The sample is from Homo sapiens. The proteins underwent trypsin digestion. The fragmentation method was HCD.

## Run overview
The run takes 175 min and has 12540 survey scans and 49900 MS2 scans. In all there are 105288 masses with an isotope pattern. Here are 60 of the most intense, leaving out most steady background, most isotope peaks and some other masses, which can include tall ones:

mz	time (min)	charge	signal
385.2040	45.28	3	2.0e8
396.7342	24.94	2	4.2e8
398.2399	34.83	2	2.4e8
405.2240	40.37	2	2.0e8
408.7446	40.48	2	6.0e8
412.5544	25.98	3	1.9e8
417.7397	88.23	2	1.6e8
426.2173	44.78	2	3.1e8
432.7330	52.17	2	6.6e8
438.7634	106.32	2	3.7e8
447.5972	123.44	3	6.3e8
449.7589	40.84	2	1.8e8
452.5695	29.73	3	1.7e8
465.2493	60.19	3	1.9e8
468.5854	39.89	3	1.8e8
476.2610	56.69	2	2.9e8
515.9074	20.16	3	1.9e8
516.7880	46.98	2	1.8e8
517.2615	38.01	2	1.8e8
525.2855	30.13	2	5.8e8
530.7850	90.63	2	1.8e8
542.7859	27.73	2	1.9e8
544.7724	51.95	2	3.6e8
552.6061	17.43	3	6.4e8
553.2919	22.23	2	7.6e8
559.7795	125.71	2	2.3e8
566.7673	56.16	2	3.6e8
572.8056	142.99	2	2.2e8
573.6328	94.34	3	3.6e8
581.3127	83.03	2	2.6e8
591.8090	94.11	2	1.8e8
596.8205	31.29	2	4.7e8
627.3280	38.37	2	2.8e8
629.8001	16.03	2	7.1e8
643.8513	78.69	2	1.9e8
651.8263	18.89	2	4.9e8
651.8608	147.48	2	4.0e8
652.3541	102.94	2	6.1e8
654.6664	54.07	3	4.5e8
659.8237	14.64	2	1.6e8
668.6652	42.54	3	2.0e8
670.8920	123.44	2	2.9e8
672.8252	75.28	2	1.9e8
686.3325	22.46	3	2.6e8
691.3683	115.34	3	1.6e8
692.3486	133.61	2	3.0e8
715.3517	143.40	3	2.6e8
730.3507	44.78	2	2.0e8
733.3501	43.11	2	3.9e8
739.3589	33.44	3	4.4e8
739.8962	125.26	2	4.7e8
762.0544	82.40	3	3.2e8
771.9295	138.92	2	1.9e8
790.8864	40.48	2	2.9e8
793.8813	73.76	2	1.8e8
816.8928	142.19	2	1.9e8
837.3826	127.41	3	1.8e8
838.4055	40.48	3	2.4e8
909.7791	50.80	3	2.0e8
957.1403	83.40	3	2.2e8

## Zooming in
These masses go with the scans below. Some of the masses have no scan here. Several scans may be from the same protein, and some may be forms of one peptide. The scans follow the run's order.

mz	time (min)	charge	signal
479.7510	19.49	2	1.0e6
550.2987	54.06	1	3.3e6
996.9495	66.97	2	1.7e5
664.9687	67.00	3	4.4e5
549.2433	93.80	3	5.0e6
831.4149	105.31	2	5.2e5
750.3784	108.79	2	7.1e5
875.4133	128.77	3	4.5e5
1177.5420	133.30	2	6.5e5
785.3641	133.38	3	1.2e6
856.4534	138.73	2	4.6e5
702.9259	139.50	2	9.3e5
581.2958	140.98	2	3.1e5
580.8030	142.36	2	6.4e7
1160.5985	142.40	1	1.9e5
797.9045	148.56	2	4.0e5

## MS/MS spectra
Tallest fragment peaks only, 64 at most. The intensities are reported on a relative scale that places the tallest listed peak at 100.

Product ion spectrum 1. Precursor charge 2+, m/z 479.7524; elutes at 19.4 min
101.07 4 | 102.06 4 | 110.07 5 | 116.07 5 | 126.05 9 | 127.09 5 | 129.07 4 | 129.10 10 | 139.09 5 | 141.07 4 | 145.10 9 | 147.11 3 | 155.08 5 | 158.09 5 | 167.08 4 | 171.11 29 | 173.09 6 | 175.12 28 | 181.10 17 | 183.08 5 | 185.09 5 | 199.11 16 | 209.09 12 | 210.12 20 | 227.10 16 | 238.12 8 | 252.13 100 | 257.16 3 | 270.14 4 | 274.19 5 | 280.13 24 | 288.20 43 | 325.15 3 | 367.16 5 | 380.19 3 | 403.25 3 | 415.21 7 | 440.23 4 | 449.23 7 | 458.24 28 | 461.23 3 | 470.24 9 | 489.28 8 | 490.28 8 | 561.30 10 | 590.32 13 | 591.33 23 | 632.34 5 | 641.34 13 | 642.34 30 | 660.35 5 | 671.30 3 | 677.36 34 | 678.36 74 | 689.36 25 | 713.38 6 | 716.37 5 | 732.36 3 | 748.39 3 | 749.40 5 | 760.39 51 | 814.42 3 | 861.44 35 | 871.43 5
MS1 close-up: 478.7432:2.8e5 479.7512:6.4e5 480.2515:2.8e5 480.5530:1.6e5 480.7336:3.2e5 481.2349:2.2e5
ID: PTAGAGTDLR
Certainty: 99%
Source protein: NADH-ubiquinone oxidoreductase 75 kDa subunit, mitochondrial (NDUFS1, P28331)
Identified fragments:
- y1, 175.12
- y2, 288.20
- y5, 561.30
- y6, 632.34
- y7, 689.36
- y8, 760.39
- y9, 861.44
- b2, 199.11
- b3, 270.14
- b8, 671.30
- y1-NH3, 158.09
- b2-H2O, 181.10
- b3-H2O, 252.13
- b5-H2O, 380.19
- a2, 171.11
- AG-CO internal, 101.07
- AG internal, 129.07
- TA-CO internal, 145.10
- TA-H2O internal, 155.08
- TA internal, 173.09

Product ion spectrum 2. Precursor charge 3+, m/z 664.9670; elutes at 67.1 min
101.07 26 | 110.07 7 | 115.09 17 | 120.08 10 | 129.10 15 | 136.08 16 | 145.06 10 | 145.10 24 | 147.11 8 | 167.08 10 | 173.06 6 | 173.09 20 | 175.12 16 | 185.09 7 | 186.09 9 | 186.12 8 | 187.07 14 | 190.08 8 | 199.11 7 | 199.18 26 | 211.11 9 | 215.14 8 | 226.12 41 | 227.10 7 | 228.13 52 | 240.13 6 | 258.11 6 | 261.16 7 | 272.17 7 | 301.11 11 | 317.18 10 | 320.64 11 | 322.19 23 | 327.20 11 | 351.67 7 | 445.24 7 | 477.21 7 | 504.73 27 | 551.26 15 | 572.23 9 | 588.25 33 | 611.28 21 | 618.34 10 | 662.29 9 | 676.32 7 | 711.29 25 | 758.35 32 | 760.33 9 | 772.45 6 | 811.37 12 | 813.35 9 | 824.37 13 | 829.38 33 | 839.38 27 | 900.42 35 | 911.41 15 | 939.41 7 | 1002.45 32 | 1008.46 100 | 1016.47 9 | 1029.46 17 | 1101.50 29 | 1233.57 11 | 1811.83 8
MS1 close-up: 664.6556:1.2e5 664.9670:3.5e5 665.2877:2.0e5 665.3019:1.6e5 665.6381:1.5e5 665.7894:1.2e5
ID: TAPSAGM(+15.99)QPQPSLC(+57.02)SSAMR
Certainty: 90%
Source protein: Calcium/calmodulin-dependent protein kinase type II subunit gamma (CAMK2G, Q13555)
Identified fragments:
- y1, 175.12
- y5, 551.26
- y6, 711.29
- y7, 824.37
- y8, 911.41
- y9, 1008.46
- y9 2+, 504.73
- y11, 1233.57
- b2, 173.09
- b8, 760.33
- a2, 145.10
- PSAGM(+15.99)Q internal, 588.25
- imm Q, 101.07
Probable co-eluting peptide: DGQEAAFASYDR, charge 2, m/z 665.29; its peaks: b2 173.06, b3 301.11, b6 572.23, y5 611.28, y6 758.35, y7 829.38, y8 900.42, y9 1029.46

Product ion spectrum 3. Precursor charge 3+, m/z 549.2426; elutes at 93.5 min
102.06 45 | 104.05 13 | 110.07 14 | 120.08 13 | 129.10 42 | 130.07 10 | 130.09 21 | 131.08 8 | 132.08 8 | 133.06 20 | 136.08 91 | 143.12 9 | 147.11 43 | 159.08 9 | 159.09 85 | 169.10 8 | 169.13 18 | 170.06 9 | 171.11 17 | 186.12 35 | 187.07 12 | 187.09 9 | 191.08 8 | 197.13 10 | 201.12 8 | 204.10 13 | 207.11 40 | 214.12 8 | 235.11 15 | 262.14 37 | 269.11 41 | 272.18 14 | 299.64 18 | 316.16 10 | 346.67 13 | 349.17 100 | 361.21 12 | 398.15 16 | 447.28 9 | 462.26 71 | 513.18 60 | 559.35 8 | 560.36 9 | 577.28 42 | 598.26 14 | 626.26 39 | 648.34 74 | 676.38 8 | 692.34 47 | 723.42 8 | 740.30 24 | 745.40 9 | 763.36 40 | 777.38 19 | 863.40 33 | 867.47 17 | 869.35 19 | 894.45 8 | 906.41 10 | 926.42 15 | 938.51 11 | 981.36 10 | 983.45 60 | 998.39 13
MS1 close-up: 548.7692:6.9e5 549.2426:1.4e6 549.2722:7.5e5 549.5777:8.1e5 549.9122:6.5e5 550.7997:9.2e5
ID: MHEDINEEWISDK
Certainty: 99%
Source protein: NADH-ubiquinone oxidoreductase 75 kDa subunit, mitochondrial (NDUFS1, P28331)
Identified fragments:
- y1, 147.11
- y2, 262.14
- y3, 349.17
- y4, 462.26
- y5, 648.34
- y6, 777.38
- y7, 906.41
- b2, 269.11
- b3, 398.15
- b4, 513.18
- b5, 626.26
- b6, 740.30
- b7, 869.35
- b8, 998.39
- y1-H2O, 129.10
- y1-NH3, 130.09
- y5-NH3 2+, 316.16
- b8-NH3, 981.36
- a5, 598.26
- IS internal, 201.12
- imm E, 102.06
- imm M, 104.05
- imm H, 110.07
- imm W, 159.09

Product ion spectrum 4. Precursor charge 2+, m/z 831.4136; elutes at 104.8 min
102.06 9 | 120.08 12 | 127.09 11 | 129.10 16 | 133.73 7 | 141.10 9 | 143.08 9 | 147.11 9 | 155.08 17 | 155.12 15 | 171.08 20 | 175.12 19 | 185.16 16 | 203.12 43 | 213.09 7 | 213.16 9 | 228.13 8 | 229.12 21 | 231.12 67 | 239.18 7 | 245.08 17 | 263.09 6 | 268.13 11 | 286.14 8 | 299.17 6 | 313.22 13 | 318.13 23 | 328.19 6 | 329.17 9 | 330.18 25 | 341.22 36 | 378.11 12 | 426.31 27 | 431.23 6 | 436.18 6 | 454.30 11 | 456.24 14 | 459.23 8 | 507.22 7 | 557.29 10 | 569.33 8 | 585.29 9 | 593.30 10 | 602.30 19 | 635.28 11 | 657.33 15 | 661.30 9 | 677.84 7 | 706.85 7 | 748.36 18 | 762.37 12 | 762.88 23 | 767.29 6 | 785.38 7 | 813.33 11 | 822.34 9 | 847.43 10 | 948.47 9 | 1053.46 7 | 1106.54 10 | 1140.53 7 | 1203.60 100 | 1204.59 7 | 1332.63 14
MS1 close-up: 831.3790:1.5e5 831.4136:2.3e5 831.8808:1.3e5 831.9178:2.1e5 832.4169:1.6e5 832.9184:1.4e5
ID: VMVEPGTTVLQAC(+57.02)EK
Certainty: 99%
Source protein: NADH-ubiquinone oxidoreductase 75 kDa subunit, mitochondrial (NDUFS1, P28331)
Identified fragments:
- y1, 147.11
- y3, 436.18
- y4, 507.22
- y5, 635.28
- y6, 748.36
- y7, 847.43
- y8, 948.47
- y10, 1106.54
- y11, 1203.60
- y11 2+, 602.30
- y12, 1332.63
- b2, 231.12
- b3, 330.18
- b4, 459.23
- y1-H2O, 129.10
- y11-H2O 2+, 593.30
- a2, 203.12
- a4, 431.23
- VLQ internal, 341.22
- PGTTV internal, 456.24
- PGTTVL internal, 569.33
- imm E, 102.06

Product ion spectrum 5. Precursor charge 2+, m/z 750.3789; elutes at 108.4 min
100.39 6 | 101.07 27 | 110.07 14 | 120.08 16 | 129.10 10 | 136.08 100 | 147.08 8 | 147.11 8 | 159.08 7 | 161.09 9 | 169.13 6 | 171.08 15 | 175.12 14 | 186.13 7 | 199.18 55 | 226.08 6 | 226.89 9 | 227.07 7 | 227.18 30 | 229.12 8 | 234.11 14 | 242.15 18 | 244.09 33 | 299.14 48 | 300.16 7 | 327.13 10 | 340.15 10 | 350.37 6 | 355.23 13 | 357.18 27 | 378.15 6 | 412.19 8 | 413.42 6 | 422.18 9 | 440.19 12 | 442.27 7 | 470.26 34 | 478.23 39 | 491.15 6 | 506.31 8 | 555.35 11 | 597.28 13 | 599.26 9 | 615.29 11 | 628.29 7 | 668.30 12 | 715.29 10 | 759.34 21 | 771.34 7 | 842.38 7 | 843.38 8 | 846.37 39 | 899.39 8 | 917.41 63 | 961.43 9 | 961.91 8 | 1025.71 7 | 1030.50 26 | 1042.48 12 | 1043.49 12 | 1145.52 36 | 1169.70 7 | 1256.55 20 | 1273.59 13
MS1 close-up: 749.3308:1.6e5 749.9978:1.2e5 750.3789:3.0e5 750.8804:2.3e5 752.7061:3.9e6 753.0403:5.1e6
ID: ILQDIASGSHPFSQ
Certainty: 99%
Source protein: NADH-ubiquinone oxidoreductase 75 kDa subunit, mitochondrial (NDUFS1, P28331)
Identified fragments:
- y1, 147.08
- y2, 234.11
- y4, 478.23
- y5, 615.29
- y7, 759.34
- y8, 846.37
- y9, 917.41
- y10, 1030.50
- y11, 1145.52
- b2, 227.18
- b3, 355.23
- b4, 470.26
- y5-H2O, 597.28
- y9-H2O, 899.39
- y12-NH3, 1256.55
- y12-H2O 2+, 628.29
- a2, 199.18
- a4, 442.27
- AS internal, 159.08
- DI internal, 229.12
- LQ internal, 242.15
- QD internal, 244.09
- DIA internal, 300.16
- LQD internal, 357.18
- imm Q, 101.07
- imm H, 110.07
- imm F, 120.08

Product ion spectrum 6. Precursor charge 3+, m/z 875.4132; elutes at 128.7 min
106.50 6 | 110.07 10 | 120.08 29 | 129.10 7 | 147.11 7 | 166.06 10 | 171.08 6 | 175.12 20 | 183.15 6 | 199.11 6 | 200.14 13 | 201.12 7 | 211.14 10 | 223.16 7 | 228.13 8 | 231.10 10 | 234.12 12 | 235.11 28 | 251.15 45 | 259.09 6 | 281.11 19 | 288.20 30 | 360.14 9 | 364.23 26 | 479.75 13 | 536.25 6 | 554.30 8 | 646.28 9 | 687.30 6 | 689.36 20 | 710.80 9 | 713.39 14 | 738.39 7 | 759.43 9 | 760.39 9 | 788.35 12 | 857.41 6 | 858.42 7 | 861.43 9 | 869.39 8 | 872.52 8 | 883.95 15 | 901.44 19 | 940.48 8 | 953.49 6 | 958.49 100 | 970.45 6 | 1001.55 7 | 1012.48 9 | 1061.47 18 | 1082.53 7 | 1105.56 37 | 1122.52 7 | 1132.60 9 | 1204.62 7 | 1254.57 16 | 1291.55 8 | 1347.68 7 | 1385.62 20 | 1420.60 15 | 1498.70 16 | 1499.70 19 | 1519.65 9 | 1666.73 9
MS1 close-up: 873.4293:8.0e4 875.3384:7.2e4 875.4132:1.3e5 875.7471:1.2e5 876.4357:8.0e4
Compared with scan 1, this peptide measures about 1665.73 Da heavier. Shared peaks include scan 1's y1, y2, y7, y8 and y9.
ID: NRVDSDTLC(+57.02)TEEVFPTAGAGTDLR
Certainty: 99%
Source protein: NADH-ubiquinone oxidoreductase 75 kDa subunit, mitochondrial (NDUFS1, P28331)
Identified fragments:
- y1, 175.12
- y2, 288.20
- y7, 689.36
- y8, 760.39
- y9, 861.43
- y10, 958.49
- y10 2+, 479.75
- y11, 1105.56
- y12, 1204.62
- b6, 687.30
- b7, 788.35
- b8, 901.44
- b9, 1061.47
- b11, 1291.55
- b11 2+, 646.28
- b12, 1420.60
- b12 2+, 710.80
- b13, 1519.65
- b14, 1666.73
- y10-H2O, 940.48
- b4-H2O 2+, 234.12
- PT internal, 199.11
- TE internal, 231.10
- EE internal, 259.09
- TEE internal, 360.14
- imm F, 120.08

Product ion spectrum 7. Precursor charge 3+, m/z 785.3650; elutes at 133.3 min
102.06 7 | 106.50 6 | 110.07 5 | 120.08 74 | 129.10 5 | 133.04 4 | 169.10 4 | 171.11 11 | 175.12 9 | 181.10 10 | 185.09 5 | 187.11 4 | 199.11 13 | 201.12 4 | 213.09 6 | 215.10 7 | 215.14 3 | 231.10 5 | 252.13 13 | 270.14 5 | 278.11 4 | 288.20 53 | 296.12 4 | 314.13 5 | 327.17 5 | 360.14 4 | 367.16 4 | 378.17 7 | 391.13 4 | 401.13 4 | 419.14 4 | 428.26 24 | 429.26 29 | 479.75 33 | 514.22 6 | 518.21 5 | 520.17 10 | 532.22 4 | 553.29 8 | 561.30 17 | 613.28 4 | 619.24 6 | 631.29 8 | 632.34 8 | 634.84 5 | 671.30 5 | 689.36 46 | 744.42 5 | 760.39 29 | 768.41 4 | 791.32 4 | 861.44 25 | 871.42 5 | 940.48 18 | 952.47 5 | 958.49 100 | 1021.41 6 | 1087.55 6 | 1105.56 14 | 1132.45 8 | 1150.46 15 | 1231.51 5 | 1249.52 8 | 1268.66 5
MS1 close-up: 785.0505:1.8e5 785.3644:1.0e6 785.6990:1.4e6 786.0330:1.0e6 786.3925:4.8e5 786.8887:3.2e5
Relative to scan 6, this peptide measures about 270.14 Da lighter. The peaks in common include scan 6's y1, y2, y7, y8, y9, y10, y10 2+ and y11. Moved by the same mass: scan 6's b7 to 518.21 (b5 here), b8 to 631.29 (b6 here), b9 to 791.32 (b7 here), b11 to 1021.41 (b9 here), b12 to 1150.46 (b10 here).
ID: VDSDTLC(+57.02)TEEVFPTAGAGTDLR
Certainty: 99%
Source protein: NADH-ubiquinone oxidoreductase 75 kDa subunit, mitochondrial (NDUFS1, P28331)
Identified fragments:
- y1, 175.12
- y2, 288.20
- y5, 561.30
- y6, 632.34
- y7, 689.36
- y8, 760.39
- y9, 861.44
- y10, 958.49
- y10 2+, 479.75
- y11, 1105.56
- y11 2+, 553.29
- b2, 215.10
- b5, 518.21
- b6, 631.29
- b7, 791.32
- b9, 1021.41
- b10, 1150.46
- b11, 1249.52
- y10-H2O, 940.48
- y11-H2O, 1087.55
- b6-H2O, 613.28
- b10-H2O, 1132.45
- b11-H2O, 1231.51
- a2, 187.11
- PT-CO internal, 171.11
- PT-H2O internal, 181.10
- PT internal, 199.11
- TE-H2O internal, 213.09
- TL internal, 215.14
- TE internal, 231.10
- PTA-H2O internal, 252.13
- PTA internal, 270.14
- PTAG internal, 327.17
- TEE internal, 360.14
- C(+57.02)TE internal, 391.13
- DSDT internal, 419.14
- C(+57.02)TEE internal, 520.17
- imm E, 102.06
- imm F, 120.08
- imm C(cam), 133.04

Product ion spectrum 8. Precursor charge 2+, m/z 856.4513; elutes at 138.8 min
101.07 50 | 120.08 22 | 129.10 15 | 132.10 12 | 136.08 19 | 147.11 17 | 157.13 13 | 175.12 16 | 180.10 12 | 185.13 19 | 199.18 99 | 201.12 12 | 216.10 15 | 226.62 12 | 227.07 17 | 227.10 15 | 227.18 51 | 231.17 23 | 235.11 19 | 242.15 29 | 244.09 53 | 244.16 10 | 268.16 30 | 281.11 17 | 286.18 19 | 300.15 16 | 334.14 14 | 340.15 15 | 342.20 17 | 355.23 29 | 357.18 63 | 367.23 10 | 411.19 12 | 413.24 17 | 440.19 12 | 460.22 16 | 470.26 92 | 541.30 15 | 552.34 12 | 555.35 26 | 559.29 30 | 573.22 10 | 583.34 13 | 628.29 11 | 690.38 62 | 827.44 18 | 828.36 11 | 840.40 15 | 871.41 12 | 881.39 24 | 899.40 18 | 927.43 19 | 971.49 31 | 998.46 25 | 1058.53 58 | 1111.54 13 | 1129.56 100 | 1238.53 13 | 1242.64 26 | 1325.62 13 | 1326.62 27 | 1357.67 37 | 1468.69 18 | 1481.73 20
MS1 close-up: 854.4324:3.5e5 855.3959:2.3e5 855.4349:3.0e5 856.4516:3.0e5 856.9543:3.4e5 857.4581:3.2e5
Against scan 5, the neutral mass is about 212.14 Da heavier. The peaks in common include that scan's b2, b3 and b4. Shifted by that mass: that scan's y4 to 690.38 (y6 here), y5 to 827.44 (y7 here), y7 to 971.49 (y9 here), y8 to 1058.53 (y10 here), y9 to 1129.56 (y11 here).
ID: ILQDIASGSHPFSQVL
Certainty: 99%
Source protein: NADH-ubiquinone oxidoreductase 75 kDa subunit, mitochondrial (NDUFS1, P28331)
Identified fragments:
- y1, 132.10
- y2, 231.17
- y6, 690.38
- y7, 827.44
- y9, 971.49
- y10, 1058.53
- y11, 1129.56
- y12, 1242.64
- y13, 1357.67
- b2, 227.18
- b3, 355.23
- b4, 470.26
- b5, 583.34
- b14, 1481.73
- y3-NH3, 342.20
- y11-H2O, 1111.54
- y14-NH3, 1468.69
- a2, 199.18
- a5, 555.35
- IA-CO internal, 157.13
- IA internal, 185.13
- SQ internal, 216.10
- FS internal, 235.11
- LQ internal, 242.15
- QD internal, 244.09
- DIA internal, 300.15
- LQD internal, 357.18
- PFSQ internal, 460.22
- PFSQV internal, 559.29
- imm Q, 101.07
- imm F, 120.08

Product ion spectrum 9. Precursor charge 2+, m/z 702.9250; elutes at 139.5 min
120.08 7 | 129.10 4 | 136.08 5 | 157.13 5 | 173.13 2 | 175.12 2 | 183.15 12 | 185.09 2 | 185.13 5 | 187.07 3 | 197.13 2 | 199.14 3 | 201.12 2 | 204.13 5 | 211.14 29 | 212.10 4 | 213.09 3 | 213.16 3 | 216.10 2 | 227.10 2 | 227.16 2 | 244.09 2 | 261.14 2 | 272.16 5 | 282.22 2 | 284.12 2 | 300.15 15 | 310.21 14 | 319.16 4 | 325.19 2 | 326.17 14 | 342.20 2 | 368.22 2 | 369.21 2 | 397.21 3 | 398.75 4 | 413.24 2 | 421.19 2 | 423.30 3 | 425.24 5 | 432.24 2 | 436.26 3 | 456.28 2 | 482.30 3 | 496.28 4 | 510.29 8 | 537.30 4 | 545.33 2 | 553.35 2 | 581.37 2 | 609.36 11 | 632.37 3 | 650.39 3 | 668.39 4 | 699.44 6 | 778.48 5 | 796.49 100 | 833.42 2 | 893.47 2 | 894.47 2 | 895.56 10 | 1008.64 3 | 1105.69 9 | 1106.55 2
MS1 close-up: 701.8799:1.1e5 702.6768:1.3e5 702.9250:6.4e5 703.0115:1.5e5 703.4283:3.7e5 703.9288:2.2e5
ID: LADPLVPPQLTIK
Certainty: 99%
Source protein: NADH-ubiquinone oxidoreductase 75 kDa subunit, mitochondrial (NDUFS1, P28331)
Identified fragments:
- y6, 699.44
- y7, 796.49
- y7 2+, 398.75
- y8, 895.56
- y9, 1008.64
- y10, 1105.69
- y10 2+, 553.35
- b2, 185.13
- b3, 300.15
- b4, 397.21
- b5, 510.29
- b6, 609.36
- y1-H2O, 129.10
- y7-H2O, 778.48
- a2, 157.13
- a3, 272.16
- a4, 369.21
- a5, 482.30
- a6, 581.37
- PL-CO internal, 183.15
- DP-CO internal, 185.09
- AD internal, 187.07
- VP internal, 197.13
- PL internal, 211.14
- DP internal, 213.09
- LV internal, 213.16
- ADP internal, 284.12
- PLV internal, 310.21
- DPL internal, 326.17
- DPLV internal, 425.24
- PPQL internal, 436.26
- QLTI internal, 456.28
- PPQLT internal, 537.30
- PLVPPQ internal, 632.37
- PPQLTI internal, 650.39

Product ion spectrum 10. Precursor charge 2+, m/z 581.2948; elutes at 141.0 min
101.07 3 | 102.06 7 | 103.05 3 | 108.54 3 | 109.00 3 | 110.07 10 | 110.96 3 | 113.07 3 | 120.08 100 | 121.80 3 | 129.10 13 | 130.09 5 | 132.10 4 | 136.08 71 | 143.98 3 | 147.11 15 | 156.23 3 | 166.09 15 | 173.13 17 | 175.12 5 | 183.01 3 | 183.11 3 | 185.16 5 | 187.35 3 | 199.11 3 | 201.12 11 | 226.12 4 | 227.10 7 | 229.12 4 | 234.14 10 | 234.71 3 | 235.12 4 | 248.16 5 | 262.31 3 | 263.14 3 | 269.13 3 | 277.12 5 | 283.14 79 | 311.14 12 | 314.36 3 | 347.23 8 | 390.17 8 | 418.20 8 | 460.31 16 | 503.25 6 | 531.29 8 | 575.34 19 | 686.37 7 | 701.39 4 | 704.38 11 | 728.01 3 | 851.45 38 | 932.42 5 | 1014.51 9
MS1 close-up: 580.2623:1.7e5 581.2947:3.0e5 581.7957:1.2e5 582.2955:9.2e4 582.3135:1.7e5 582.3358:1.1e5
ID: FYFEN(+0.98)LLSK
Certainty: 99%
Source protein: Calcium/calmodulin-dependent protein kinase type II subunit gamma (CAMK2G, Q13555)
Identified fragments:
- y1, 147.11
- y2, 234.14
- y3, 347.23
- y4, 460.31
- y5, 575.34
- y6, 704.38
- y7, 851.45
- y8, 1014.51
- b2, 311.14
- y1-H2O, 129.10
- y1-NH3, 130.09
- y6-H2O, 686.37
- a2, 283.14
- LS-CO internal, 173.13
- LS-H2O internal, 183.11
- LS internal, 201.12
- N(+0.98)L internal, 229.12
- FE internal, 277.12
- imm E, 102.06
- imm F, 120.08
- imm Y, 136.08

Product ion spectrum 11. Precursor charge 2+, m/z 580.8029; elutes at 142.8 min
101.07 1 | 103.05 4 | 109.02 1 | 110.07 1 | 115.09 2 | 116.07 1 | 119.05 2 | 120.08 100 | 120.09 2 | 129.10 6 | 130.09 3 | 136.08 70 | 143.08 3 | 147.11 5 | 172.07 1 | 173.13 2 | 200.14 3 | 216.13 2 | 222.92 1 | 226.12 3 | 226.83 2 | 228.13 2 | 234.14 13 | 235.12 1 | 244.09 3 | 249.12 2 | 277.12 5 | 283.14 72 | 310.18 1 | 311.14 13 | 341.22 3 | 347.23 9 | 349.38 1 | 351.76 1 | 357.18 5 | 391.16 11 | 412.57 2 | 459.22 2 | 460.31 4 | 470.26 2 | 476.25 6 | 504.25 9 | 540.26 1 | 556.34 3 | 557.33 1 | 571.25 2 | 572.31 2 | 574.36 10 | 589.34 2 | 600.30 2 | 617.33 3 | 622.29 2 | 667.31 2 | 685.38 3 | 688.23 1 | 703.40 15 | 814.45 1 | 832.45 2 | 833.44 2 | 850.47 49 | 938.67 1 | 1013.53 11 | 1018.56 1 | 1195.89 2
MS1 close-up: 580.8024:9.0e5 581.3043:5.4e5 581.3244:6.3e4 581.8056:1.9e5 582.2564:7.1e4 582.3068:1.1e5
Relative to scan 10, the neutral mass is about 0.98 Da lighter. The peaks in common include scan 10's b2, y1, y2, y3 and y4. Moved by the same mass: that scan's y5 to 574.36, y6 to 703.40, y7 to 850.47, y8 to 1013.53.
ID: FYFENLLSK
Certainty: 99%
Source protein: Calcium/calmodulin-dependent protein kinase type II subunit gamma (CAMK2G, Q13555)
Identified fragments:
- y1, 147.11
- y2, 234.14
- y3, 347.23
- y4, 460.31
- y5, 574.36
- y6, 703.40
- y7, 850.47
- y8, 1013.53
- b2, 311.14
- y1-H2O, 129.10
- y1-NH3, 130.09
- y2-H2O, 216.13
- y5-H2O, 556.34
- y5-NH3, 557.33
- y6-H2O, 685.38
- y7-H2O, 832.45
- y7-NH3, 833.44
- a2, 283.14
- NL-CO internal, 200.14
- NL internal, 228.13
- EN internal, 244.09
- FE-CO internal, 249.12
- FE internal, 277.12
- NLL internal, 341.22
- ENL internal, 357.18
- FEN internal, 391.16
- ENLL internal, 470.26
- FENL internal, 504.25
- imm F, 120.08
- imm Y, 136.08

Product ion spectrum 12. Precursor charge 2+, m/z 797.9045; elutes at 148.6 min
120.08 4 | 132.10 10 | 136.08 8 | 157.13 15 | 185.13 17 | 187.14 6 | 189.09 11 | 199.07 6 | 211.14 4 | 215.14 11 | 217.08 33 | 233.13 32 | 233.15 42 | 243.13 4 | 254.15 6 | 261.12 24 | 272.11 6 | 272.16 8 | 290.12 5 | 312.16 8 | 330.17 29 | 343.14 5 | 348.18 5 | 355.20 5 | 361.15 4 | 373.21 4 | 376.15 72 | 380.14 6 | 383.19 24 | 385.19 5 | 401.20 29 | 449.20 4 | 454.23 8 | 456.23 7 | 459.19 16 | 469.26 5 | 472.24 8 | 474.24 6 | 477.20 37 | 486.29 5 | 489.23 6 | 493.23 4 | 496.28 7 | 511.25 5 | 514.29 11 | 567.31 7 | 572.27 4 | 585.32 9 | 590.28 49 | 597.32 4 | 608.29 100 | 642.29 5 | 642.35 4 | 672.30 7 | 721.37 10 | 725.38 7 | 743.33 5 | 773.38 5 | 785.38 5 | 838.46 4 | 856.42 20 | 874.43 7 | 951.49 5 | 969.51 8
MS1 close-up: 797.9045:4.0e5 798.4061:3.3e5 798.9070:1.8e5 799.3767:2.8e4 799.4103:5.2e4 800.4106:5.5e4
ID: ALSEIAGMTLPYDTL
Certainty: 99%
Source protein: NADH-ubiquinone oxidoreductase 75 kDa subunit, mitochondrial (NDUFS1, P28331)
Identified fragments:
- y1, 132.10
- y2, 233.15
- y3, 348.18
- y5, 608.29
- y6, 721.37
- b2, 185.13
- b3, 272.16
- b4, 401.20
- b5, 514.29
- b6, 585.32
- b7, 642.35
- b8, 773.38
- b9, 874.43
- y2-H2O, 215.14
- y3-H2O, 330.17
- y4-H2O, 493.23
- y5-H2O, 590.28
- b3-H2O, 254.15
- b4-H2O, 383.19
- b5-H2O, 496.28
- b6-H2O, 567.31
- b9-H2O, 856.42
- b10-H2O, 969.51
- a2, 157.13
- a4, 373.21
- a5, 486.29
- SE-CO internal, 189.09
- SE-H2O internal, 199.07
- LP internal, 211.14
- SE internal, 217.08
- PY-CO internal, 233.13
- EI internal, 243.13
- PY internal, 261.12
- GMT-H2O internal, 272.11
- GMT internal, 290.12
- AGMT internal, 361.15
- PYD internal, 376.15
- YDT internal, 380.14
- PYDT internal, 477.20
- LPYD internal, 489.23
- imm Y, 136.08

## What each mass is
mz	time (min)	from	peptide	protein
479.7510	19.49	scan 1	PTAGAGTDLR	NDUFS1
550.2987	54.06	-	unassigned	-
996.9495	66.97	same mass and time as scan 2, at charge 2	TAPSAGM(+15.99)QPQPSLC(+57.02)SSAMR	CAMK2G
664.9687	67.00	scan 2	TAPSAGM(+15.99)QPQPSLC(+57.02)SSAMR	CAMK2G
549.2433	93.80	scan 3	MHEDINEEWISDK	NDUFS1
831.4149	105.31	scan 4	VMVEPGTTVLQAC(+57.02)EK	NDUFS1
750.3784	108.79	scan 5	ILQDIASGSHPFSQ	NDUFS1
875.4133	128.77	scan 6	NRVDSDTLC(+57.02)TEEVFPTAGAGTDLR	NDUFS1
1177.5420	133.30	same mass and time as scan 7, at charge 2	VDSDTLC(+57.02)TEEVFPTAGAGTDLR	NDUFS1
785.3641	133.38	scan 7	VDSDTLC(+57.02)TEEVFPTAGAGTDLR	NDUFS1
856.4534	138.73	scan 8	ILQDIASGSHPFSQVL	NDUFS1
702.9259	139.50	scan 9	LADPLVPPQLTIK	NDUFS1
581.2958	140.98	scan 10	FYFEN(+0.98)LLSK	CAMK2G
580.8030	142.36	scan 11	FYFENLLSK	CAMK2G
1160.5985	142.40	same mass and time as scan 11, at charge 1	FYFENLLSK	CAMK2G
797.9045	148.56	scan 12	ALSEIAGMTLPYDTL	NDUFS1

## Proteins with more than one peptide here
- Scans 1, 3, 4, 5, 6, 7, 8, 9 and 12: 9 peptides of NADH-ubiquinone oxidoreductase 75 kDa subunit, mitochondrial (NDUFS1, P28331). These scans cover residues 41-55, 277-289, 359-382, 451-466, 625-639 and 680-692 of its 727 residues.
- Scans 2, 10 and 11: 2 peptides of Calcium/calmodulin-dependent protein kinase type II subunit gamma (CAMK2G, Q13555). These scans cover residues 408-426 and 477-485 of its 558 residues.